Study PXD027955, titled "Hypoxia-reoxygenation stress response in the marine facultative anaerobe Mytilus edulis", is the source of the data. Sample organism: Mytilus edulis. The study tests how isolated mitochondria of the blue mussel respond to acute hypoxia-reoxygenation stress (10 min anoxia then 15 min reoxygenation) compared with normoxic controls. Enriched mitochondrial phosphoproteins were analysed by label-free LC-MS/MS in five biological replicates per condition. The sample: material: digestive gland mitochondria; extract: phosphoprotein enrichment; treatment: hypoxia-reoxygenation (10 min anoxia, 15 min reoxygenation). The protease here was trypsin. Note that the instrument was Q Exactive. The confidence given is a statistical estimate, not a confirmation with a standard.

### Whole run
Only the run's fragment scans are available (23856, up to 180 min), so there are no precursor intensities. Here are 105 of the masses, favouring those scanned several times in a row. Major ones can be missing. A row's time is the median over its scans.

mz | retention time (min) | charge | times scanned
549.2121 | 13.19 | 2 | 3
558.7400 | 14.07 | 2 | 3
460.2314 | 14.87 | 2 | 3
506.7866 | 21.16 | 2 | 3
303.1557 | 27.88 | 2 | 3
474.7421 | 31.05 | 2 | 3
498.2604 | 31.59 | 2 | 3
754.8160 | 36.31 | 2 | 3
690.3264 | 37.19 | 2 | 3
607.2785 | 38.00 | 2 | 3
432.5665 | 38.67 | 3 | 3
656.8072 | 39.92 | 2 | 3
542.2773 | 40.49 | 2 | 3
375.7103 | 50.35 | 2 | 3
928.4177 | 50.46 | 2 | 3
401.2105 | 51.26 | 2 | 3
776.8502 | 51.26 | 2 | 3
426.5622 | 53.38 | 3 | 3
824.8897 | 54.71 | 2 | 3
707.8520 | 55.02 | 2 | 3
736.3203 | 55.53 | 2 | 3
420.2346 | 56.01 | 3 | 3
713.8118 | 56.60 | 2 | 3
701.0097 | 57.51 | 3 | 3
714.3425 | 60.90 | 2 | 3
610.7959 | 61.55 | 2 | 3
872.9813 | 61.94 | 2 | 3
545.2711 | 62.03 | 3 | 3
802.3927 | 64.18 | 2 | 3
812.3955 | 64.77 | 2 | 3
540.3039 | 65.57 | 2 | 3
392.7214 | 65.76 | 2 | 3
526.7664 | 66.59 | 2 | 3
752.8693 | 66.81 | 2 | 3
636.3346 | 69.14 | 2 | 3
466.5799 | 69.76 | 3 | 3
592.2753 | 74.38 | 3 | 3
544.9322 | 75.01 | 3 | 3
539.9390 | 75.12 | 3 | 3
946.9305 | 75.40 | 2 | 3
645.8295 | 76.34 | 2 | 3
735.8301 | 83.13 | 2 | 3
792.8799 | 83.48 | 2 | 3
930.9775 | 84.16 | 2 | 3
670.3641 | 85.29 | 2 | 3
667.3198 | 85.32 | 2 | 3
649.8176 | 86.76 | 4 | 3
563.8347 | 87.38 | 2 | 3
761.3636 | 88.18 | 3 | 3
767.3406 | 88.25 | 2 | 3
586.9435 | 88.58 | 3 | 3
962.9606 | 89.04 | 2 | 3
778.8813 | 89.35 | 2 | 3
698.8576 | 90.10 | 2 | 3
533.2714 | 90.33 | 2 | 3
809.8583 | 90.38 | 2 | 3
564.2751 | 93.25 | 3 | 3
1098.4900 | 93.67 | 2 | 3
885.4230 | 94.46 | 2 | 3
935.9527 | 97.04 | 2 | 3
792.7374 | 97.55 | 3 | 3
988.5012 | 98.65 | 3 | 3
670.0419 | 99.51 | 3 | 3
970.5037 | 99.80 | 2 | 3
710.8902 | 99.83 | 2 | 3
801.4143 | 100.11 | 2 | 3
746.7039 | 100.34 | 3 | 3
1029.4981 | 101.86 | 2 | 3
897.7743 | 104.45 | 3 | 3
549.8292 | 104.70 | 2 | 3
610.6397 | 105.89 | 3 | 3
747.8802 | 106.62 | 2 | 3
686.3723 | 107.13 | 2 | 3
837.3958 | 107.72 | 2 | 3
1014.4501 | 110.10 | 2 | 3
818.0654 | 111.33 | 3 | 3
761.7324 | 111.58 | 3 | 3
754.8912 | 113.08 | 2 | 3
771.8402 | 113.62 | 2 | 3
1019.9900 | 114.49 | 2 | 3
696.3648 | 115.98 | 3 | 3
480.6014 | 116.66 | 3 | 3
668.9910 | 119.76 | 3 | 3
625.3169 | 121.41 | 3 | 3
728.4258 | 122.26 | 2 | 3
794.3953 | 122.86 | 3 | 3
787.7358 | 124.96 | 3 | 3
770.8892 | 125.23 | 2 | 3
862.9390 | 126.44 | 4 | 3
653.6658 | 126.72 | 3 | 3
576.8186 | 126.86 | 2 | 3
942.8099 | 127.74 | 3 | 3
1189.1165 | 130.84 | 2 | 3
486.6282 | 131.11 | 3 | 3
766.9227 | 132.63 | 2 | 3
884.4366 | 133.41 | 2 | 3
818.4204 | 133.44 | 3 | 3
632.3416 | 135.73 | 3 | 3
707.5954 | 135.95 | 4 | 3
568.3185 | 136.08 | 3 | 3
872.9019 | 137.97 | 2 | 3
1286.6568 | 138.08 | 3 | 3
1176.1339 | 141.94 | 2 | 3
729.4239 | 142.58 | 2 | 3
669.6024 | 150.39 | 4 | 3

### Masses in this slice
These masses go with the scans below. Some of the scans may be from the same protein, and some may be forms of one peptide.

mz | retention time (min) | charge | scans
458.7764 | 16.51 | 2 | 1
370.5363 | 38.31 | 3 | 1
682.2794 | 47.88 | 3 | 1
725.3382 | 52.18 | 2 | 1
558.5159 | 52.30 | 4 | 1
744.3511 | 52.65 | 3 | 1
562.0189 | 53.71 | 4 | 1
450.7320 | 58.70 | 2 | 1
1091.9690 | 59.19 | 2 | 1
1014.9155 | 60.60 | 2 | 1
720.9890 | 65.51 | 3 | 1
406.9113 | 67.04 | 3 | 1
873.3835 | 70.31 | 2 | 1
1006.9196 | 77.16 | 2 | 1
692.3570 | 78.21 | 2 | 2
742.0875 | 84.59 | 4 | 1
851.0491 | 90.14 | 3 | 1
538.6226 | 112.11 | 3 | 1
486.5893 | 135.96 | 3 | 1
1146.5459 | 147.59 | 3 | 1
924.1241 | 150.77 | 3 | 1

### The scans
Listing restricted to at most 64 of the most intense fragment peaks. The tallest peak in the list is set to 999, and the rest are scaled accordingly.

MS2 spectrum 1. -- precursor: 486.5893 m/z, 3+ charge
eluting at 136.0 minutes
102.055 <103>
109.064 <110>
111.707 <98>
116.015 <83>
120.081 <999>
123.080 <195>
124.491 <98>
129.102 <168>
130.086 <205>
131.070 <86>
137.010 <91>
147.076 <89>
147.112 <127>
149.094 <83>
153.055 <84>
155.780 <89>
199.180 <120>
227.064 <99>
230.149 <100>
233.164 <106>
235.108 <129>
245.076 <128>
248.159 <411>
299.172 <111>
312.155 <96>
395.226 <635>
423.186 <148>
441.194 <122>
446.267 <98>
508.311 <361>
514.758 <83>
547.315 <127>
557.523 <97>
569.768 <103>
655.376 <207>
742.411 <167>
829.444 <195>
Likeliest peptide: EDITGISSFIFTK
Confidence: secure, 99%
Assigned peaks: [(147.112, "y1"), (248.159, "y2"), (395.226, "y3"), (508.311, "y4"), (655.376, "y5"), (742.411, "y6"), (829.444, "y7"), (245.076, "b2"), (129.102, "y1-H2O"), (130.086, "y1-NH3"), (230.149, "y2-H2O"), (227.064, "b2-H2O"), (441.194, "b4-H2O"), (102.055, "a1"), (235.108, "int(SF)"), (120.081, "immonium F")]

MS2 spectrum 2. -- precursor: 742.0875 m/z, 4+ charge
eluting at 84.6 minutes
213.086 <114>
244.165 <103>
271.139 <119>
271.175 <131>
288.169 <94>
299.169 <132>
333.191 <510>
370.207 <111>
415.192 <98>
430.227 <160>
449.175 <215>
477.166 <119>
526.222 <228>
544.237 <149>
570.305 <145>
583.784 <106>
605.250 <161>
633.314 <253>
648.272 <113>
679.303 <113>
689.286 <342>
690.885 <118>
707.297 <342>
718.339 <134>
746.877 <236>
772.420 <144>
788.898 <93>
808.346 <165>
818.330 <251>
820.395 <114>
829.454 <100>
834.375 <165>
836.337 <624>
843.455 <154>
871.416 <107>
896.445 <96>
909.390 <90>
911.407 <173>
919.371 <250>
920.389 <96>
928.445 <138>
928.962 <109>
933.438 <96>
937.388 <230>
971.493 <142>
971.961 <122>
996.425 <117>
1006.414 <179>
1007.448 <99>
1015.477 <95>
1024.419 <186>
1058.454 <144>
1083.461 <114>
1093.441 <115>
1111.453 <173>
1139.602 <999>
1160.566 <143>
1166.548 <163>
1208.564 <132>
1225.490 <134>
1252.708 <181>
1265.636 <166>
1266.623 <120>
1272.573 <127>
Likeliest peptide: EEREYETSSNTM[+15.9949]NIVSDRDNFVWK
Confidence: secure, 99%
Assigned peaks: [(333.191, "y2"), (1166.548, "y9"), (583.784, "y9^2"), (1265.636, "y10"), (633.314, "y10^2"), (746.877, "y12^2"), (820.395, "y13^2"), (415.192, "b3"), (544.237, "b4"), (707.297, "b5"), (836.337, "b6"), (937.388, "b7"), (1024.419, "b8"), (1111.453, "b9"), (1225.490, "b10"), (526.222, "b4-H2O"), (689.286, "b5-H2O"), (818.330, "b6-H2O"), (919.371, "b7-H2O"), (1006.414, "b8-H2O"), (1093.441, "b9-H2O"), (679.303, "a5"), (808.346, "a6"), (909.390, "a7"), (996.425, "a8"), (1083.461, "a9")]

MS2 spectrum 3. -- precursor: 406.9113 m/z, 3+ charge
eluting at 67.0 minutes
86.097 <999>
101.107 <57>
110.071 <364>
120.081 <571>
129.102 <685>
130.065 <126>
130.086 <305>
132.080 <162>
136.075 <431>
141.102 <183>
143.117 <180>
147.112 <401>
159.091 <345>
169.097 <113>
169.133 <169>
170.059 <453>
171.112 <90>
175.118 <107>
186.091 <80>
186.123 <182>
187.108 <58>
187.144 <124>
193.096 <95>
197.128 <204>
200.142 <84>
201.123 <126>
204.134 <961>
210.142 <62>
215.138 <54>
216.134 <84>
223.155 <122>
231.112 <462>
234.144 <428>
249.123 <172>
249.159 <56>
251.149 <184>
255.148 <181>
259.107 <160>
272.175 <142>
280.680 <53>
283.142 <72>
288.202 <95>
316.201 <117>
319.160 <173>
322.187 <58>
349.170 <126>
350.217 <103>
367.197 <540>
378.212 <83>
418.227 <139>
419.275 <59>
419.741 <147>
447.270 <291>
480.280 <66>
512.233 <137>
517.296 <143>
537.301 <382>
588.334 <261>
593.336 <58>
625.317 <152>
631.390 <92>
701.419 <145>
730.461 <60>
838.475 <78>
Likeliest peptide: APVIHIAVVDGK
Confidence: secure, 99%
Assigned peaks: [(147.112, "y1"), (204.134, "y2"), (319.160, "y3"), (418.227, "y4"), (517.296, "y5"), (588.334, "y6"), (701.419, "y7"), (838.475, "y8"), (419.741, "y8^2"), (169.097, "b2"), (631.390, "b6"), (316.201, "b6^2"), (129.102, "y1-H2O"), (130.086, "y1-NH3"), (186.123, "y2-H2O"), (187.108, "y2-NH3"), (141.102, "a2"), (322.187, "int(HIA)"), (350.217, "int(VIH)"), (447.270, "int(PVIH)"), (86.097, "immonium L/I"), (101.107, "immonium K"), (110.071, "immonium H")]

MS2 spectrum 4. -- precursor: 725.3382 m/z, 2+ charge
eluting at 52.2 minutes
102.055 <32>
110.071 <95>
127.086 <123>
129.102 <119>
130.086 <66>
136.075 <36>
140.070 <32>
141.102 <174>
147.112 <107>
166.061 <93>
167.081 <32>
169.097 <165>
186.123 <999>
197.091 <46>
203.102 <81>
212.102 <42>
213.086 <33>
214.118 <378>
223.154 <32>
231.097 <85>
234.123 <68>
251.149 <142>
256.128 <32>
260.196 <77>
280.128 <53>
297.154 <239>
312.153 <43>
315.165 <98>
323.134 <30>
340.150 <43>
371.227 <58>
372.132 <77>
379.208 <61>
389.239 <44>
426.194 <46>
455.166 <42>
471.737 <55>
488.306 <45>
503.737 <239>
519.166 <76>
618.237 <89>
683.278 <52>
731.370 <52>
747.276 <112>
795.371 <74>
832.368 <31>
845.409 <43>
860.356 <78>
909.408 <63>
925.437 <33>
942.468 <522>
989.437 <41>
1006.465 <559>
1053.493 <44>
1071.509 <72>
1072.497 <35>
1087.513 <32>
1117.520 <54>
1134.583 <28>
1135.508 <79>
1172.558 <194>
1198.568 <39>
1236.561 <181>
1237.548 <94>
Likeliest peptide: NVTEPNC[+57.0215]M[+15.9949]VELK
Confidence: secure, 99%
Assigned peaks: [(147.112, "y1"), (260.196, "y2"), (389.239, "y3"), (488.306, "y4"), (795.371, "y6"), (909.408, "y7"), (1006.465, "y8"), (503.737, "y8^2"), (1135.508, "y9"), (1236.561, "y10"), (214.118, "b2"), (315.165, "b3"), (129.102, "y1-H2O"), (130.086, "y1-NH3"), (371.227, "y3-H2O"), (731.370, "y6-CH4SO"), (845.409, "y7-CH4SO"), (942.468, "y8-CH4SO"), (989.437, "y8-NH3"), (471.737, "y8-CH4SO^2"), (1071.509, "y9-CH4SO"), (1172.558, "y10-CH4SO"), (197.091, "b2-NH3"), (297.154, "b3-H2O"), (426.194, "b4-H2O"), (186.123, "a2"), (203.102, "int(TE-CO)"), (212.102, "int(PN)"), (213.086, "int(TE-H2O)"), (231.097, "int(TE)"), (372.132, "int(PNC[+57.0215])"), (519.166, "int(PNC[+57.0215]M[+15.9949])"), (618.237, "int(PNC[+57.0215]M[+15.9949]V)"), (747.276, "int(PNC[+57.0215]M[+15.9949]VE)"), (102.055, "immonium E")]

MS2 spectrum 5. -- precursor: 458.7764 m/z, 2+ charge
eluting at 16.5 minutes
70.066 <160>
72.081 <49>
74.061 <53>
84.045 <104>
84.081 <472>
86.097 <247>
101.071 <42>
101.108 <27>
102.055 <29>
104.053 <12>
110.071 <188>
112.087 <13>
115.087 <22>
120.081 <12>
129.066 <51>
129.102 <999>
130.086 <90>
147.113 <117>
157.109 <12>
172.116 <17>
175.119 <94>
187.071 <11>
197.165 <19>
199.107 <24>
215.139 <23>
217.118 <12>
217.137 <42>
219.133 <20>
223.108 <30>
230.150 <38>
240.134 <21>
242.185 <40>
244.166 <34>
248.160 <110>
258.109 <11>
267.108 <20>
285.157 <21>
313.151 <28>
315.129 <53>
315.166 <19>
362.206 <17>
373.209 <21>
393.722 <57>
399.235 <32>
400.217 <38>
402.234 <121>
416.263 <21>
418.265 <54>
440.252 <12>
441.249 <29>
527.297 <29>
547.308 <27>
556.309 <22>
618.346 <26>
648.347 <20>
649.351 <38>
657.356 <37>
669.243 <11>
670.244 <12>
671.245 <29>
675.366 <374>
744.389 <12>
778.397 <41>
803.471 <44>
Likeliest peptide: LKGAEGITK
Confidence: secure, 99%
Assigned peaks: [(147.113, "y1"), (248.160, "y2"), (418.265, "y4"), (547.308, "y5"), (618.346, "y6"), (675.366, "y7"), (402.234, "y8^2"), (242.185, "b2"), (556.309, "b6"), (129.102, "y1-H2O"), (130.086, "y1-NH3"), (230.150, "y2-H2O"), (657.356, "y7-H2O"), (393.722, "y8-NH3^2"), (258.109, "int(GAE)"), (315.129, "int(GAEG)"), (74.061, "immonium T"), (84.045, "immonium E-H2O"), (84.081, "immonium K-NH3"), (86.097, "immonium L/I"), (101.108, "immonium K"), (102.055, "immonium E")]

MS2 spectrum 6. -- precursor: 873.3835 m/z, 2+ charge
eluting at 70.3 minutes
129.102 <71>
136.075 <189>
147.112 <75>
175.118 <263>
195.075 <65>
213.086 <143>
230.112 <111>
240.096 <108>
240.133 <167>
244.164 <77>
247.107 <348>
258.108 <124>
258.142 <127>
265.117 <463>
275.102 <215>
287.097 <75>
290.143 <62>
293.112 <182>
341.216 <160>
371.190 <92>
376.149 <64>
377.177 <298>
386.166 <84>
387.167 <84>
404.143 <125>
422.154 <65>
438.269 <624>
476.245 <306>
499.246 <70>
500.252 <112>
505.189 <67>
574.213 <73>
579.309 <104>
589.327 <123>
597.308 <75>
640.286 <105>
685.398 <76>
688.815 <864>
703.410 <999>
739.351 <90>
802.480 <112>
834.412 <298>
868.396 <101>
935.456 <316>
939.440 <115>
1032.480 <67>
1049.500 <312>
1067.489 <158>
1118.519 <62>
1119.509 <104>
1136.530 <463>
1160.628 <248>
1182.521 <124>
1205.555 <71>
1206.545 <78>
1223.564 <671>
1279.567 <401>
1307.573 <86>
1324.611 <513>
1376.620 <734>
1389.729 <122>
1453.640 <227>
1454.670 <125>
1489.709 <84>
Likeliest peptide: EYETSSNTMNIVSDR
Confidence: secure, 99%
Assigned peaks: [(175.118, "y1"), (290.143, "y2"), (377.177, "y3"), (476.245, "y4"), (589.327, "y5"), (834.412, "y7"), (935.456, "y8"), (1049.500, "y9"), (1136.530, "y10"), (1223.564, "y11"), (1324.611, "y12"), (1453.640, "y13"), (293.112, "b2"), (422.154, "b3"), (1032.480, "y9-NH3"), (1118.519, "y10-H2O"), (1119.509, "y10-NH3"), (1205.555, "y11-H2O"), (1206.545, "y11-NH3"), (1307.573, "y12-NH3"), (275.102, "b2-H2O"), (404.143, "b3-H2O"), (505.189, "b4-H2O"), (265.117, "a2"), (136.075, "immonium Y")]
Likely interfering peptide: QELPPDQAEYC[+57.0215]IQR (2+, m/z 873.90): b2 258.108, b3 371.190, y5 739.351, y6 868.396, y8 1067.489, y9 1182.521, y10 1279.567, y11 1376.620, y12 1489.709

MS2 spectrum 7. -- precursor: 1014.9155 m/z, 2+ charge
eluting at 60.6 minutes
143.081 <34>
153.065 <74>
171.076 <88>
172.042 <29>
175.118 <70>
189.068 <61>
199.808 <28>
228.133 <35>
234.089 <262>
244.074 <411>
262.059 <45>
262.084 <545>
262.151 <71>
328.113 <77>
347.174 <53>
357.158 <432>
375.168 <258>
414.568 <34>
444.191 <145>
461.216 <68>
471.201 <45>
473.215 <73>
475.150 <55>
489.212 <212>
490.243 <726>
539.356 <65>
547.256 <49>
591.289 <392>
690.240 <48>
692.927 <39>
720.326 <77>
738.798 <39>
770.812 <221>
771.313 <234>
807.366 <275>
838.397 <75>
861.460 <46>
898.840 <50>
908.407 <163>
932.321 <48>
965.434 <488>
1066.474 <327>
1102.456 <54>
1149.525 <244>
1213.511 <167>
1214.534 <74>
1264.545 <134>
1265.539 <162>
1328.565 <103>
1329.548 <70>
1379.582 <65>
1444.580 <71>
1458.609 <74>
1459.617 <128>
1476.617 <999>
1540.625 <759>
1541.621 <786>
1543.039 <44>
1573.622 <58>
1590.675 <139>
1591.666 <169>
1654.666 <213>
Likeliest peptide: C[+57.0215]TLNPDDM[+15.9949]TGTSETPMSR
Confidence: secure, 99%
Assigned peaks: [(175.118, "y1"), (262.151, "y2"), (490.243, "y4"), (591.289, "y5"), (720.326, "y6"), (807.366, "y7"), (908.407, "y8"), (965.434, "y9"), (1066.474, "y10"), (1213.511, "y11"), (1540.625, "y14"), (770.812, "y14^2"), (1654.666, "y15"), (262.084, "b2"), (375.168, "b3"), (489.212, "b4"), (473.215, "y4-NH3"), (1264.545, "y12-CH4SO"), (1476.617, "y14-CH4SO"), (1590.675, "y15-CH4SO"), (244.074, "b2-H2O"), (357.158, "b3-H2O"), (471.201, "b4-H2O"), (234.089, "a2"), (347.174, "a3"), (461.216, "a4"), (228.133, "int(LN)"), (328.113, "int(PDD)"), (475.150, "int(PDDM[+15.9949])"), (771.313, "y14^2 13C"), (1265.539, "y12-CH4SO 13C"), (1541.621, "y14 13C"), (1591.666, "y15-CH4SO 13C")]

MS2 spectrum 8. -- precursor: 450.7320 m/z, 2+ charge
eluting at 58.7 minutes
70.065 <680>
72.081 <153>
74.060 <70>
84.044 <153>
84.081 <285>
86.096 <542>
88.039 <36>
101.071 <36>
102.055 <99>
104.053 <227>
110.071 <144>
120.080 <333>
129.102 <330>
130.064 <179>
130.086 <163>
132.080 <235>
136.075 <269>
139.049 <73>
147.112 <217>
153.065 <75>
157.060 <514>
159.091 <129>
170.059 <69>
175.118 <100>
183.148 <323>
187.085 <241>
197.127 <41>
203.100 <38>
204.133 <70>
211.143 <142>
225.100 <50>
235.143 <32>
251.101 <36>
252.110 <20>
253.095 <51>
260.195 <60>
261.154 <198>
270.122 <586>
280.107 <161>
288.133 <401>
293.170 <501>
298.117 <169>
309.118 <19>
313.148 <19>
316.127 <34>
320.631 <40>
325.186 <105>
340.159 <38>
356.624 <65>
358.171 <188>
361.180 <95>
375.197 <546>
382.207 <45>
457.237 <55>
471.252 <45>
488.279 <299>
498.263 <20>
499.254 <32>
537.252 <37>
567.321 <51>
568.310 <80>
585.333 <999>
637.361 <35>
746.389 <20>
Likeliest peptide: EWPINGGK
Confidence: secure, 99%
Assigned peaks: [(147.112, "y1"), (204.133, "y2"), (261.154, "y3"), (375.197, "y4"), (488.279, "y5"), (585.333, "y6"), (293.170, "y6^2"), (316.127, "b2"), (129.102, "y1-H2O"), (130.086, "y1-NH3"), (358.171, "y4-NH3"), (471.252, "y5-NH3"), (568.310, "y6-NH3"), (298.117, "b2-H2O"), (102.055, "a1"), (288.133, "a2"), (183.148, "int(PI-CO)"), (211.143, "int(PI)"), (325.186, "int(PIN)"), (382.207, "int(PING)"), (70.065, "immonium P"), (84.044, "immonium E-H2O"), (84.081, "immonium K-NH3"), (86.096, "immonium L/I"), (159.091, "immonium W")]

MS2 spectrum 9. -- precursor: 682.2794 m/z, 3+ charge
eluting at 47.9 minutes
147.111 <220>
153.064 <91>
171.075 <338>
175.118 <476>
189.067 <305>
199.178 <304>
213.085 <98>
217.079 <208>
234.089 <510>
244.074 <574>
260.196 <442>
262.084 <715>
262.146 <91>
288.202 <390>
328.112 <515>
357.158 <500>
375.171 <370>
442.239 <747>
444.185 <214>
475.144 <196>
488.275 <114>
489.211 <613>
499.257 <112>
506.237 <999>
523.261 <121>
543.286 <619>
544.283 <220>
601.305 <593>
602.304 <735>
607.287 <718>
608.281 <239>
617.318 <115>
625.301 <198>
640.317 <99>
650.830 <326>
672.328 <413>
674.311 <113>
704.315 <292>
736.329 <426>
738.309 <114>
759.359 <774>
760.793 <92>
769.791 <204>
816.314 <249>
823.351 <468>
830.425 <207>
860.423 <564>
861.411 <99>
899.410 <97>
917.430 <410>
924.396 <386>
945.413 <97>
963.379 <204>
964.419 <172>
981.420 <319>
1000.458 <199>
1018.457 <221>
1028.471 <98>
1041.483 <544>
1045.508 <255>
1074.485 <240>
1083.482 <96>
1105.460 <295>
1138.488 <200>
Compared with scan 7, the neutral mass is about 16.00 Da heavier. The peaks in common include that scan's b2, b3, b4, y1 and y2. Shifted by that mass: that scan's y4 to 506.237, y5 to 607.287, y6 to 736.329, y7 to 823.351, y8 to 924.396.
Likeliest peptide: C[+57.0215]TLNPDDM[+15.9949]TGTSETPM[+15.9949]SR
Confidence: secure, 99%
Assigned peaks: [(175.118, "y1"), (262.146, "y2"), (506.237, "y4"), (607.287, "y5"), (736.329, "y6"), (823.351, "y7"), (924.396, "y8"), (981.420, "y9"), (262.084, "b2"), (375.171, "b3"), (489.211, "b4"), (816.314, "b7"), (442.239, "y4-CH4SO"), (543.286, "y5-CH4SO"), (672.328, "y6-CH4SO"), (759.359, "y7-CH4SO"), (917.430, "y9-CH4SO"), (964.419, "y9-NH3"), (769.791, "y14-H2O^2"), (244.074, "b2-H2O"), (357.158, "b3-H2O"), (234.089, "a2"), (328.112, "int(PDD)"), (475.144, "int(PDDM[+15.9949])")]

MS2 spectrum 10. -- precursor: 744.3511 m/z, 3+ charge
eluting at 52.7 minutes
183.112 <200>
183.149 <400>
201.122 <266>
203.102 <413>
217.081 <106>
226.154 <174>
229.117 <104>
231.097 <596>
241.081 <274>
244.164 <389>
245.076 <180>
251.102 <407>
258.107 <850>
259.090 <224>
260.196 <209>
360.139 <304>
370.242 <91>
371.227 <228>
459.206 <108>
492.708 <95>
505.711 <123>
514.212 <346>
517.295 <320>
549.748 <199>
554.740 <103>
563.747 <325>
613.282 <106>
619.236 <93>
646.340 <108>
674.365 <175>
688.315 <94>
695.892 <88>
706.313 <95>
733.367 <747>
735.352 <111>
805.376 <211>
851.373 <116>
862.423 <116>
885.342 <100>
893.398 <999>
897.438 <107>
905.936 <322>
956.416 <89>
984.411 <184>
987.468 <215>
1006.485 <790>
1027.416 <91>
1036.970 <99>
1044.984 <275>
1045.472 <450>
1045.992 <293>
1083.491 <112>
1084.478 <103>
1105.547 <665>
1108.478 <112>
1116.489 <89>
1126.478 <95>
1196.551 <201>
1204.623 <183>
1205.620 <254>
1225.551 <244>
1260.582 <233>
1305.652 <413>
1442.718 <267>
Likeliest peptide: AADYSGSHHTVVIC[+57.0215]SEEQLK
Confidence: secure, 99%
Assigned peaks: [(260.196, "y2"), (517.295, "y4"), (646.340, "y5"), (733.367, "y6"), (893.398, "y7"), (1006.485, "y8"), (1105.547, "y9"), (1204.623, "y10"), (1305.652, "y11"), (1442.718, "y12"), (862.423, "y15^2"), (905.936, "y16^2"), (987.468, "y17^2"), (1044.984, "y18^2"), (258.107, "b3"), (1027.416, "b10"), (514.212, "b10^2"), (1126.478, "b11"), (563.747, "b11^2"), (1225.551, "b12"), (613.282, "b12^2"), (370.242, "y3-H2O"), (371.227, "y3-NH3"), (1108.478, "b11-H2O"), (554.740, "b11-H2O^2"), (183.112, "int(TV-H2O)"), (201.122, "int(TV)"), (217.081, "int(SE)"), (231.097, "int(EE-CO)"), (241.081, "int(EE-H2O)"), (251.102, "int(YS)"), (259.090, "int(EE)"), (1205.620, "y10 13C")]

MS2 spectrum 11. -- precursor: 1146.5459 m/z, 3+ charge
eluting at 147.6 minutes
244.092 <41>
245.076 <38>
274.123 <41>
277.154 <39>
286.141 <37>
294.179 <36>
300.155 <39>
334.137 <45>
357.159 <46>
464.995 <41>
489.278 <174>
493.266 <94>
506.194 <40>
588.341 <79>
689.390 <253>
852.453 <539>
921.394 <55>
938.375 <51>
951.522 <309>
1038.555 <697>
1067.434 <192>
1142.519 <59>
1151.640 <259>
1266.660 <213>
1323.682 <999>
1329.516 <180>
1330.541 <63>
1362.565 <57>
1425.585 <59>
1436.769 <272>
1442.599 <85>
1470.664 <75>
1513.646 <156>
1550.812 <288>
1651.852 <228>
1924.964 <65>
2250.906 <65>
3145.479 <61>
Likeliest peptide: SKSDENYNEFDIAC[+57.0215]LTNLGDLSVYTVNSLR
Confidence: secure, 99%
Assigned peaks: [(489.278, "y4"), (588.341, "y5"), (689.390, "y6"), (852.453, "y7"), (951.522, "y8"), (1038.555, "y9"), (1151.640, "y10"), (1266.660, "y11"), (1323.682, "y12"), (1436.769, "y13"), (1550.812, "y14"), (1651.852, "y15"), (1924.964, "y17"), (274.123, "b5^2"), (938.375, "b8"), (1067.434, "b9"), (1329.516, "b11"), (1442.599, "b12"), (1513.646, "b13"), (286.141, "b3-NH3"), (1425.585, "b12-NH3"), (244.092, "int(EN)"), (245.076, "int(DE)"), (300.155, "int(DIA)")]

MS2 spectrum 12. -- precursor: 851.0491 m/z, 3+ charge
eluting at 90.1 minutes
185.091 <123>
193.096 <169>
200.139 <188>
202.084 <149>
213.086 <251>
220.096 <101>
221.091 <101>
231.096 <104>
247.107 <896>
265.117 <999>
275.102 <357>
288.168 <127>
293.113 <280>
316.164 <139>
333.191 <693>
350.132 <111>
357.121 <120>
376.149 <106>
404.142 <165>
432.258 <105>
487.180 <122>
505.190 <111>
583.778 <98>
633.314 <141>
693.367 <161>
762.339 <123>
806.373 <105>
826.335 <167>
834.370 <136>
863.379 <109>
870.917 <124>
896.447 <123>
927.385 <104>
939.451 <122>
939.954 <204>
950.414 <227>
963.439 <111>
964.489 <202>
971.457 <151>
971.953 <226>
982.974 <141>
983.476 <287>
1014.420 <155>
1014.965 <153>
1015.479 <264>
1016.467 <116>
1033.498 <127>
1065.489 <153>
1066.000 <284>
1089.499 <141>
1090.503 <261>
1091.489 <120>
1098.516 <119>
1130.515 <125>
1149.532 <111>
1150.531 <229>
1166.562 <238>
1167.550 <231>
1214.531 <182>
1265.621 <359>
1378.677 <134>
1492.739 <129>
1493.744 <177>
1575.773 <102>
Against scan 2, the neutral mass is about 414.20 Da lighter. Recurring here: that scan's y2, y9, y9^2, y10 and y10^2.
Likeliest peptide: EYETSSNTM[+15.9949]NIVSDRDNFVWK
Confidence: secure, 99%
Assigned peaks: [(333.191, "y2"), (432.258, "y3"), (693.367, "y5"), (964.489, "y7"), (1166.562, "y9"), (583.778, "y9^2"), (1265.621, "y10"), (633.314, "y10^2"), (1492.739, "y12"), (870.917, "y14^2"), (971.457, "y16^2"), (1014.965, "y17^2"), (1065.489, "y18^2"), (293.113, "b2"), (316.164, "y2-NH3"), (1149.532, "y9-NH3"), (1575.773, "y13-CH4SO"), (939.451, "y16-CH4SO^2"), (982.974, "y17-CH4SO^2"), (1033.498, "y18-CH4SO^2"), (275.102, "b2-H2O"), (404.142, "b3-H2O"), (505.190, "b4-H2O"), (863.379, "b15-H2O^2"), (265.117, "a2"), (939.954, "y16-CH4SO^2 13C"), (971.953, "y16^2 13C"), (983.476, "y17-CH4SO^2 13C"), (1066.000, "y18^2 13C"), (1493.744, "y12 13C")]

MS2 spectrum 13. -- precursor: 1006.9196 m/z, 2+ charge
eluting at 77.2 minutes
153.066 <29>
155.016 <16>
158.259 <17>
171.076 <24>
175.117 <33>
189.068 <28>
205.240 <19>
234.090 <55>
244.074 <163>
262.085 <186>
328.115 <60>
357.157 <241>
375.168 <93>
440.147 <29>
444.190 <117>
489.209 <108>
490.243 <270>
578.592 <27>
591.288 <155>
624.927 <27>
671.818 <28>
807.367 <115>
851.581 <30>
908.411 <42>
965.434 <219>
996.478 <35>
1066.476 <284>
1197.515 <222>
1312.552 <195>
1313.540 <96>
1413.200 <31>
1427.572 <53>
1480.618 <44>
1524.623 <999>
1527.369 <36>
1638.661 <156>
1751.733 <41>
Compared with scan 7, the neutral mass is about 15.99 Da lighter. Shared peaks include scan 7's b4, y1, y4, y5, y7, y8, y9 and y10. Shifted by that mass: that scan's y11 to 1197.515, y14 to 1524.623, y15 to 1638.661.
Likeliest peptide: C[+57.0215]TLNPDDMTGTSETPMSR
Confidence: secure, 99%
Assigned peaks: [(175.117, "y1"), (490.243, "y4"), (591.288, "y5"), (807.367, "y7"), (908.411, "y8"), (965.434, "y9"), (1066.476, "y10"), (1197.515, "y11"), (1312.552, "y12"), (1427.572, "y13"), (1524.623, "y14"), (1638.661, "y15"), (1751.733, "y16"), (262.085, "b2"), (375.168, "b3"), (489.209, "b4"), (244.074, "b2-H2O"), (357.157, "b3-H2O"), (234.090, "a2"), (328.115, "int(PDD)")]

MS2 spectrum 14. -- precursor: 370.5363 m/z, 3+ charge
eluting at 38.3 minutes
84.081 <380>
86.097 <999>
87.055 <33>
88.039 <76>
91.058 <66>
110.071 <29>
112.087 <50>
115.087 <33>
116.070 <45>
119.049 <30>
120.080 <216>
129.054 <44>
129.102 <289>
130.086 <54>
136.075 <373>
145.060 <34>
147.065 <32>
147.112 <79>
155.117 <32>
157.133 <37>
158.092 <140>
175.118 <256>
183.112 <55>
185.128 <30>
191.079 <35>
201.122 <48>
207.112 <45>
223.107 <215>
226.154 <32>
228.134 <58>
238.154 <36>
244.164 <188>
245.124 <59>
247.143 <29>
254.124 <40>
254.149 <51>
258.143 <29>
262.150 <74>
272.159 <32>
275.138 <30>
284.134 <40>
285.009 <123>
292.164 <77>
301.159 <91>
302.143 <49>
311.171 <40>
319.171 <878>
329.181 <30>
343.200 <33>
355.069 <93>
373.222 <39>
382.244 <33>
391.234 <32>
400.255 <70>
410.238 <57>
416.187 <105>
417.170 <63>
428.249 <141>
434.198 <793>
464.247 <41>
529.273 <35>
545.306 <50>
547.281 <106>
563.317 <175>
Likeliest peptide: YKVTALDGSR
Confidence: secure, 98%
Assigned peaks: [(175.118, "y1"), (262.150, "y2"), (319.171, "y3"), (434.198, "y4"), (547.281, "y5"), (292.164, "b2"), (391.234, "b3"), (563.317, "b5"), (158.092, "y1-NH3"), (245.124, "y2-NH3"), (301.159, "y3-H2O"), (302.143, "y3-NH3"), (416.187, "y4-H2O"), (417.170, "y4-NH3"), (529.273, "y5-H2O"), (275.138, "b2-NH3"), (373.222, "b3-H2O"), (545.306, "b5-H2O"), (145.060, "int(GS)"), (157.133, "int(AL-CO)"), (183.112, "int(VT-H2O)"), (185.128, "int(AL)"), (201.122, "int(VT)"), (254.149, "int(VTA-H2O)"), (272.159, "int(VTA)"), (400.255, "int(KVTA)"), (84.081, "immonium K-NH3"), (86.097, "immonium L/I"), (88.039, "immonium D"), (112.087, "immonium R-NH3"), (136.075, "immonium Y")]

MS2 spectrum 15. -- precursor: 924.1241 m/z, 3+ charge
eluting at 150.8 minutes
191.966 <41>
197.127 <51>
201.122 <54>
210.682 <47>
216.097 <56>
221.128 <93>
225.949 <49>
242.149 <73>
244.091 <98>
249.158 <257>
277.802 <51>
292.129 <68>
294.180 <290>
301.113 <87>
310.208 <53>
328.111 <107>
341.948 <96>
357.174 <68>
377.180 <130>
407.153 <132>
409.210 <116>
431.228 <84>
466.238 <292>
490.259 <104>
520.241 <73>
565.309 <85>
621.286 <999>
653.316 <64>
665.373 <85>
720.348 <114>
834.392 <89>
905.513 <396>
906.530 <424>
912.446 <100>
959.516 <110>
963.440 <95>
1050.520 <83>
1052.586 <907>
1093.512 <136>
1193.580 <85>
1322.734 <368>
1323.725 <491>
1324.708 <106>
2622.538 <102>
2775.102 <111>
Likeliest peptide: TFQLLDQIIYQDVVMQ[+0.9840]NVPDDFK
Confidence: favoured, 75%
Alternative assignments: TFQLLDQIIYQDVVMQN[+0.9840]VPDDFK, outside chance, 10%
Assigned peaks, assuming the first: [(294.180, "y2"), (409.210, "y3"), (621.286, "y5"), (720.348, "y6"), (834.392, "y7"), (963.440, "y8"), (377.180, "b3"), (490.259, "b4"), (959.516, "b8"), (221.128, "a2"), (328.111, "int(PDD)"), (357.174, "int(LDQ)"), (407.153, "int(YQD)"), (520.241, "int(IYQD)")]

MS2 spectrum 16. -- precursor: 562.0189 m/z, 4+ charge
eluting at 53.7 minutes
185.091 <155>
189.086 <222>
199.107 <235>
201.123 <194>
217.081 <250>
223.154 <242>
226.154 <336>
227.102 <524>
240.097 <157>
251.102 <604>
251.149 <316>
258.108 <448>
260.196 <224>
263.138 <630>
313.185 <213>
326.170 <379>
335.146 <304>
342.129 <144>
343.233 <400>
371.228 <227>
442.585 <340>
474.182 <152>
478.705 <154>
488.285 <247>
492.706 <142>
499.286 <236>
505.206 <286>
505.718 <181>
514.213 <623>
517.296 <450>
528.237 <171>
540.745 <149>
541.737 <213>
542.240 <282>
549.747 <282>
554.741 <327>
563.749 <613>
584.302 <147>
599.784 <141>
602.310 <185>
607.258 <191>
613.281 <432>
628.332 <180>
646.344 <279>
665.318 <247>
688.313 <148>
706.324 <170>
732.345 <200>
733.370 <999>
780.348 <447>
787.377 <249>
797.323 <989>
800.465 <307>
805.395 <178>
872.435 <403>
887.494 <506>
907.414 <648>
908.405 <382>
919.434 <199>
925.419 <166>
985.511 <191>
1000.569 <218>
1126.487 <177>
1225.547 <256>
Likeliest peptide: AADYSGSHHTVVIC[+71.0371]SEEQLK
Confidence: uncertain, 40%
Assigned peaks: [(260.196, "y2"), (517.296, "y4"), (646.344, "y5"), (733.370, "y6"), (907.414, "y7"), (258.108, "b3"), (514.213, "b10^2"), (1126.487, "b11"), (563.749, "b11^2"), (1225.547, "b12"), (613.281, "b12^2"), (371.228, "y3-NH3"), (499.286, "y4-H2O"), (628.332, "y5-H2O"), (240.097, "b3-H2O"), (505.206, "b10-H2O^2"), (554.741, "b11-H2O^2"), (474.182, "int(SEEQ)")]

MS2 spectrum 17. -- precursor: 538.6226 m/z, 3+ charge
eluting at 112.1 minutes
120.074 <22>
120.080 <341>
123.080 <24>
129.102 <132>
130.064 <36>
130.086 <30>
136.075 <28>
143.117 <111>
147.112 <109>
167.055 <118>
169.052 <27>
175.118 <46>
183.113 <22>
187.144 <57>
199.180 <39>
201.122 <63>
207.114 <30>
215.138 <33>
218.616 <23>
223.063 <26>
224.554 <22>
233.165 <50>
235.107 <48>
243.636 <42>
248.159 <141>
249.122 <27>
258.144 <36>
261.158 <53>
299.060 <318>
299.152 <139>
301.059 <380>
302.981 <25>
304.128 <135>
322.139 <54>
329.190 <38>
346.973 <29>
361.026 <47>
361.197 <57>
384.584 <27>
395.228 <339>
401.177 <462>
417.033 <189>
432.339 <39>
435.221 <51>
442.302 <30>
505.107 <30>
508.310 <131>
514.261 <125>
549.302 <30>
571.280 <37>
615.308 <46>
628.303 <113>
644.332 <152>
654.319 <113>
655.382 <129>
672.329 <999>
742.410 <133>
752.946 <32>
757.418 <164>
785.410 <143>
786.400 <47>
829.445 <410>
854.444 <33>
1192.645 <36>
Against scan 1, this peptide measures about 156.10 Da heavier. Recurring here: scan 1's y1, y2, y3, y4, y5, y6 and y7. Moved by the same mass: scan 1's b2 to 401.177 (b3 here).
Likeliest peptide: REDITGISSFIFTK
Confidence: secure, 99%
Assigned peaks: [(147.112, "y1"), (248.159, "y2"), (395.228, "y3"), (508.310, "y4"), (655.382, "y5"), (742.410, "y6"), (829.445, "y7"), (401.177, "b3"), (514.261, "b4"), (615.308, "b5"), (672.329, "b6"), (785.410, "b7"), (129.102, "y1-H2O"), (130.086, "y1-NH3"), (249.122, "b4-NH3^2"), (299.152, "b5-H2O^2"), (654.319, "b6-H2O"), (854.444, "b8-H2O"), (644.332, "a6"), (757.418, "a7"), (183.113, "int(IS-H2O)"), (187.144, "int(IT-CO)"), (201.122, "int(IS)"), (207.114, "int(SF-CO)"), (215.138, "int(IT)"), (233.165, "int(FI-CO)"), (235.107, "int(SF)"), (258.144, "int(GIS)"), (261.158, "int(FI)"), (304.128, "int(SSF-H2O)"), (322.139, "int(SSF)"), (435.221, "int(ISSF)"), (120.080, "immonium F")]

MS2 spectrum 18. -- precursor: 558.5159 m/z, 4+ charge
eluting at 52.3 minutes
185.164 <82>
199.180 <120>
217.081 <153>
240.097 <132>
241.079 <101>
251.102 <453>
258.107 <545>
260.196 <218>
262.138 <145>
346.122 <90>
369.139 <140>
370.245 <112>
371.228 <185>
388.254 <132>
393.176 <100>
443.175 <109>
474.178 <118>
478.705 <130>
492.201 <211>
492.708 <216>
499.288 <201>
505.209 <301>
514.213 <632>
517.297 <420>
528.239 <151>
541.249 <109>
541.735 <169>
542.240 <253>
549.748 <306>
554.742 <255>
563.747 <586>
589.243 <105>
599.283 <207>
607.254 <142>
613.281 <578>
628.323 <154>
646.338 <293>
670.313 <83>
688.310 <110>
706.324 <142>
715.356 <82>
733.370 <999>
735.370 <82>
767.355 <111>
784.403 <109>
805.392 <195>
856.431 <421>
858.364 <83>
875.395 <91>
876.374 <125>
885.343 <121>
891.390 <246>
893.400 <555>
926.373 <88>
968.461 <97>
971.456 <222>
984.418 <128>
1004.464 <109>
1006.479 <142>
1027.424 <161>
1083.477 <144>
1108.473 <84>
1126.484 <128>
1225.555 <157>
The same neutral mass as scan 10, in a different charge state and at about the same time. The peaks in common include that scan's b12, b12^2, y2, y4, y5, y6, y7 and y8.
Likeliest peptide: AADYSGSHHTVVIC[+57.0215]SEEQLK
Confidence: secure, 99%
Assigned peaks: [(260.196, "y2"), (388.254, "y3"), (517.297, "y4"), (646.338, "y5"), (733.370, "y6"), (893.400, "y7"), (1006.479, "y8"), (258.107, "b3"), (926.373, "b9"), (1027.424, "b10"), (514.213, "b10^2"), (1126.484, "b11"), (563.747, "b11^2"), (1225.555, "b12"), (613.281, "b12^2"), (370.245, "y3-H2O"), (371.228, "y3-NH3"), (499.288, "y4-H2O"), (628.323, "y5-H2O"), (715.356, "y6-H2O"), (875.395, "y7-H2O"), (876.374, "y7-NH3"), (240.097, "b3-H2O"), (505.209, "b10-H2O^2"), (1108.473, "b11-H2O"), (554.742, "b11-H2O^2"), (217.081, "int(SE)"), (251.102, "int(YS)"), (346.122, "int(SEE)"), (474.178, "int(SEEQ)")]

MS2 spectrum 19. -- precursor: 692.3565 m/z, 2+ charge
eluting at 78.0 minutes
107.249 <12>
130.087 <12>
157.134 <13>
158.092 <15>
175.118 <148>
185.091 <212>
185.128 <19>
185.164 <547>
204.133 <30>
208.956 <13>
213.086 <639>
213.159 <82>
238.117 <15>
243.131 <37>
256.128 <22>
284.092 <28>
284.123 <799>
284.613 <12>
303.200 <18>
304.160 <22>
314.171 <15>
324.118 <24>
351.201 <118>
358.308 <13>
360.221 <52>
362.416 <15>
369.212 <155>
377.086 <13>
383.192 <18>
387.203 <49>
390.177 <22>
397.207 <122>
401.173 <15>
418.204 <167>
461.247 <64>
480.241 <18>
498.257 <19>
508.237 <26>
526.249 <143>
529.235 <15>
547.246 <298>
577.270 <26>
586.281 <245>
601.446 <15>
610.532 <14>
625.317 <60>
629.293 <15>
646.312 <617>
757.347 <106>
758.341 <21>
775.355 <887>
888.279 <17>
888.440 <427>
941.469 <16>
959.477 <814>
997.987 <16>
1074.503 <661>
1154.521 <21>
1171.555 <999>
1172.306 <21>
Likeliest peptide: VIPDALEVENER
Confidence: secure, 99%
Assigned peaks: [(175.118, "y1"), (304.160, "y2"), (418.204, "y3"), (547.246, "y4"), (646.312, "y5"), (775.355, "y6"), (888.440, "y7"), (959.477, "y8"), (480.241, "y8^2"), (1074.503, "y9"), (1171.555, "y10"), (586.281, "y10^2"), (213.159, "b2"), (158.092, "y1-NH3"), (401.173, "y3-NH3"), (529.235, "y4-H2O"), (629.293, "y5-NH3"), (757.347, "y6-H2O"), (941.469, "y8-H2O"), (1154.521, "y10-NH3"), (577.270, "y10-H2O^2"), (185.164, "a2"), (157.134, "int(AL-CO)"), (185.091, "int(PD-CO)"), (185.128, "int(AL)"), (213.086, "int(PD)"), (243.131, "int(LE)"), (284.123, "int(PDA)"), (314.171, "int(ALE)"), (397.207, "int(IPDA)"), (526.249, "int(PDALE)"), (625.317, "int(PDALEV)")]

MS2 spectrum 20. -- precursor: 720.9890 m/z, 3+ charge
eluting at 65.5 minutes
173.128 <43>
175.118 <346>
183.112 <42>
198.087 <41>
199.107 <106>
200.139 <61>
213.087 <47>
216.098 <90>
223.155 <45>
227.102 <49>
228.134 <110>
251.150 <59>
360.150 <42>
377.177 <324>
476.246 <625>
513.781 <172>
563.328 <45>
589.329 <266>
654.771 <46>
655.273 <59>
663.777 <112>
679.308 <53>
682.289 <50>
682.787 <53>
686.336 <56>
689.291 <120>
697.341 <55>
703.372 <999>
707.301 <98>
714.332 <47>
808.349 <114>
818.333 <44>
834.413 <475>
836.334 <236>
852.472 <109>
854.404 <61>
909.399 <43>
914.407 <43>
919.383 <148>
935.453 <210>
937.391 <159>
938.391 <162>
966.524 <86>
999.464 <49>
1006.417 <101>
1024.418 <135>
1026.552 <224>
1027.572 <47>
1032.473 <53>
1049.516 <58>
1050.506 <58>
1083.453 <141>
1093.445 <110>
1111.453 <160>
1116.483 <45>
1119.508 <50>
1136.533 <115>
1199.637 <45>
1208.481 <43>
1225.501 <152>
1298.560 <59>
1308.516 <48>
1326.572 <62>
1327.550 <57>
Likeliest peptide: EEREYETSSNTMNIVSDR picked at isotope +1
Confidence: secure, 99%
Assigned peaks: [(175.118, "y1"), (377.177, "y3"), (476.246, "y4"), (589.329, "y5"), (703.372, "y6"), (834.413, "y7"), (935.453, "y8"), (1136.533, "y10"), (707.301, "b5"), (836.334, "b6"), (937.391, "b7"), (1024.418, "b8"), (1111.453, "b9"), (1225.501, "b10"), (663.777, "b11^2"), (360.150, "y3-NH3"), (1032.473, "y9-NH3"), (1119.508, "y10-NH3"), (689.291, "b5-H2O"), (818.333, "b6-H2O"), (919.383, "b7-H2O"), (1006.417, "b8-H2O"), (1093.445, "b9-H2O"), (1208.481, "b10-NH3"), (654.771, "b11-H2O^2"), (679.308, "a5"), (808.349, "a6"), (909.399, "a7"), (1083.453, "a9"), (198.087, "int(NT-H2O)"), (200.139, "int(NI-CO)"), (216.098, "int(NT)"), (228.134, "int(NI)"), (655.273, "b11-H2O^2 13C"), (938.391, "b7 13C")]

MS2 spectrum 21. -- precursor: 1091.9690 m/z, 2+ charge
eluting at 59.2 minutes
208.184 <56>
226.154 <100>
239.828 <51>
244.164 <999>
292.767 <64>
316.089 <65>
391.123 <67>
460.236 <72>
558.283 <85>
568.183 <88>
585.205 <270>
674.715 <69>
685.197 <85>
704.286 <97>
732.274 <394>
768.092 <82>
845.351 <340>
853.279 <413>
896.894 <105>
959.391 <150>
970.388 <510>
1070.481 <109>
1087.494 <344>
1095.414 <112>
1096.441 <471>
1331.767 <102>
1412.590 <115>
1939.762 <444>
Likeliest peptide: C[+57.0215]TEHGFINKPAC[+57.0215]MDYDPK
Confidence: probable, 90%
Assigned peaks: [(244.164, "y2"), (1096.441, "y9"), (896.894, "y15^2"), (391.123, "b3"), (585.205, "b5"), (732.274, "b6"), (845.351, "b7"), (959.391, "b8"), (1087.494, "b9"), (1939.762, "b16"), (970.388, "b16^2"), (226.154, "y2-H2O"), (1070.481, "b9-NH3")]

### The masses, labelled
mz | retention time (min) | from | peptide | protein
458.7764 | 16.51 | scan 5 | LKGAEGITK | LLGL (A0A8S3PRL2)
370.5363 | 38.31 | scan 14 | YKVTALDGSR | LLGL (A0A8S3PRL2)
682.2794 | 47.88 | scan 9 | C[+57.0215]TLNPDDM[+15.9949]TGTSETPM[+15.9949]SR | LLGL (A0A8S3PRL2)
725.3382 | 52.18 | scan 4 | NVTEPNC[+57.0215]M[+15.9949]VELK | LLGL (A0A8S3PRL2)
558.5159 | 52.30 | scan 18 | AADYSGSHHTVVIC[+57.0215]SEEQLK | LLGL (A0A8S3PRL2)
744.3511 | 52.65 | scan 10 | AADYSGSHHTVVIC[+57.0215]SEEQLK | LLGL (A0A8S3PRL2)
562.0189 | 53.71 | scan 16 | AADYSGSHHTVVIC[+71.0371]SEEQLK (only a guess) | LLGL (A0A8S3PRL2), if the peptide is right
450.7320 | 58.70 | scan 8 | EWPINGGK | LLGL (A0A8S3PRL2)
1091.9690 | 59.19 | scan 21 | C[+57.0215]TEHGFINKPAC[+57.0215]MDYDPK | LLGL (A0A8S3PRL2)
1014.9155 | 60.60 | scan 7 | C[+57.0215]TLNPDDM[+15.9949]TGTSETPMSR | LLGL (A0A8S3PRL2)
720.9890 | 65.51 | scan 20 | EEREYETSSNTMNIVSDR picked at isotope +1 | LLGL (A0A8S3PRL2)
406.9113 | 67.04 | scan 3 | APVIHIAVVDGK | LLGL (A0A8S3PRL2)
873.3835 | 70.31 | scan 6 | EYETSSNTMNIVSDR | LLGL (A0A8S3PRL2)
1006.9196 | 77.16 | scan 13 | C[+57.0215]TLNPDDMTGTSETPMSR | LLGL (A0A8S3PRL2)
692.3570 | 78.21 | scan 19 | VIPDALEVENER | LLGL (A0A8S3PRL2)
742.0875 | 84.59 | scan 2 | EEREYETSSNTM[+15.9949]NIVSDRDNFVWK | LLGL (A0A8S3PRL2)
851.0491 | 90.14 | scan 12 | EYETSSNTM[+15.9949]NIVSDRDNFVWK | LLGL (A0A8S3PRL2)
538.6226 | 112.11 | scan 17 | REDITGISSFIFTK | LLGL (A0A8S3PRL2)
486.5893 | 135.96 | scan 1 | EDITGISSFIFTK | LLGL (A0A8S3PRL2)
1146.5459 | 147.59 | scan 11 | SKSDENYNEFDIAC[+57.0215]LTNLGDLSVYTVNSLR | LLGL (A0A8S3PRL2)
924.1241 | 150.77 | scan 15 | TFQLLDQIIYQDVVMQ[+0.9840]NVPDDFK (uncertain) | LLGL (A0A8S3PRL2)

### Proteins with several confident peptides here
- Scans 1, 2, 3, 4, 5, 6, 7, 8, 9, 10, 11, 12, 13, 14, 15, 17, 18, 19, 20 and 21: 17 peptides of LLGL (MEDL_1869, A0A8S3PRL2). These scans cover residues 235-252, 366-388, 624-640, 741-764, 831-848, 988-999, 1002-1013, 1016-1035, 1048-1057, 1068-1097, 1107-1120 and 1142-1153 of its 1328 residues. Scan 16 may belong here too.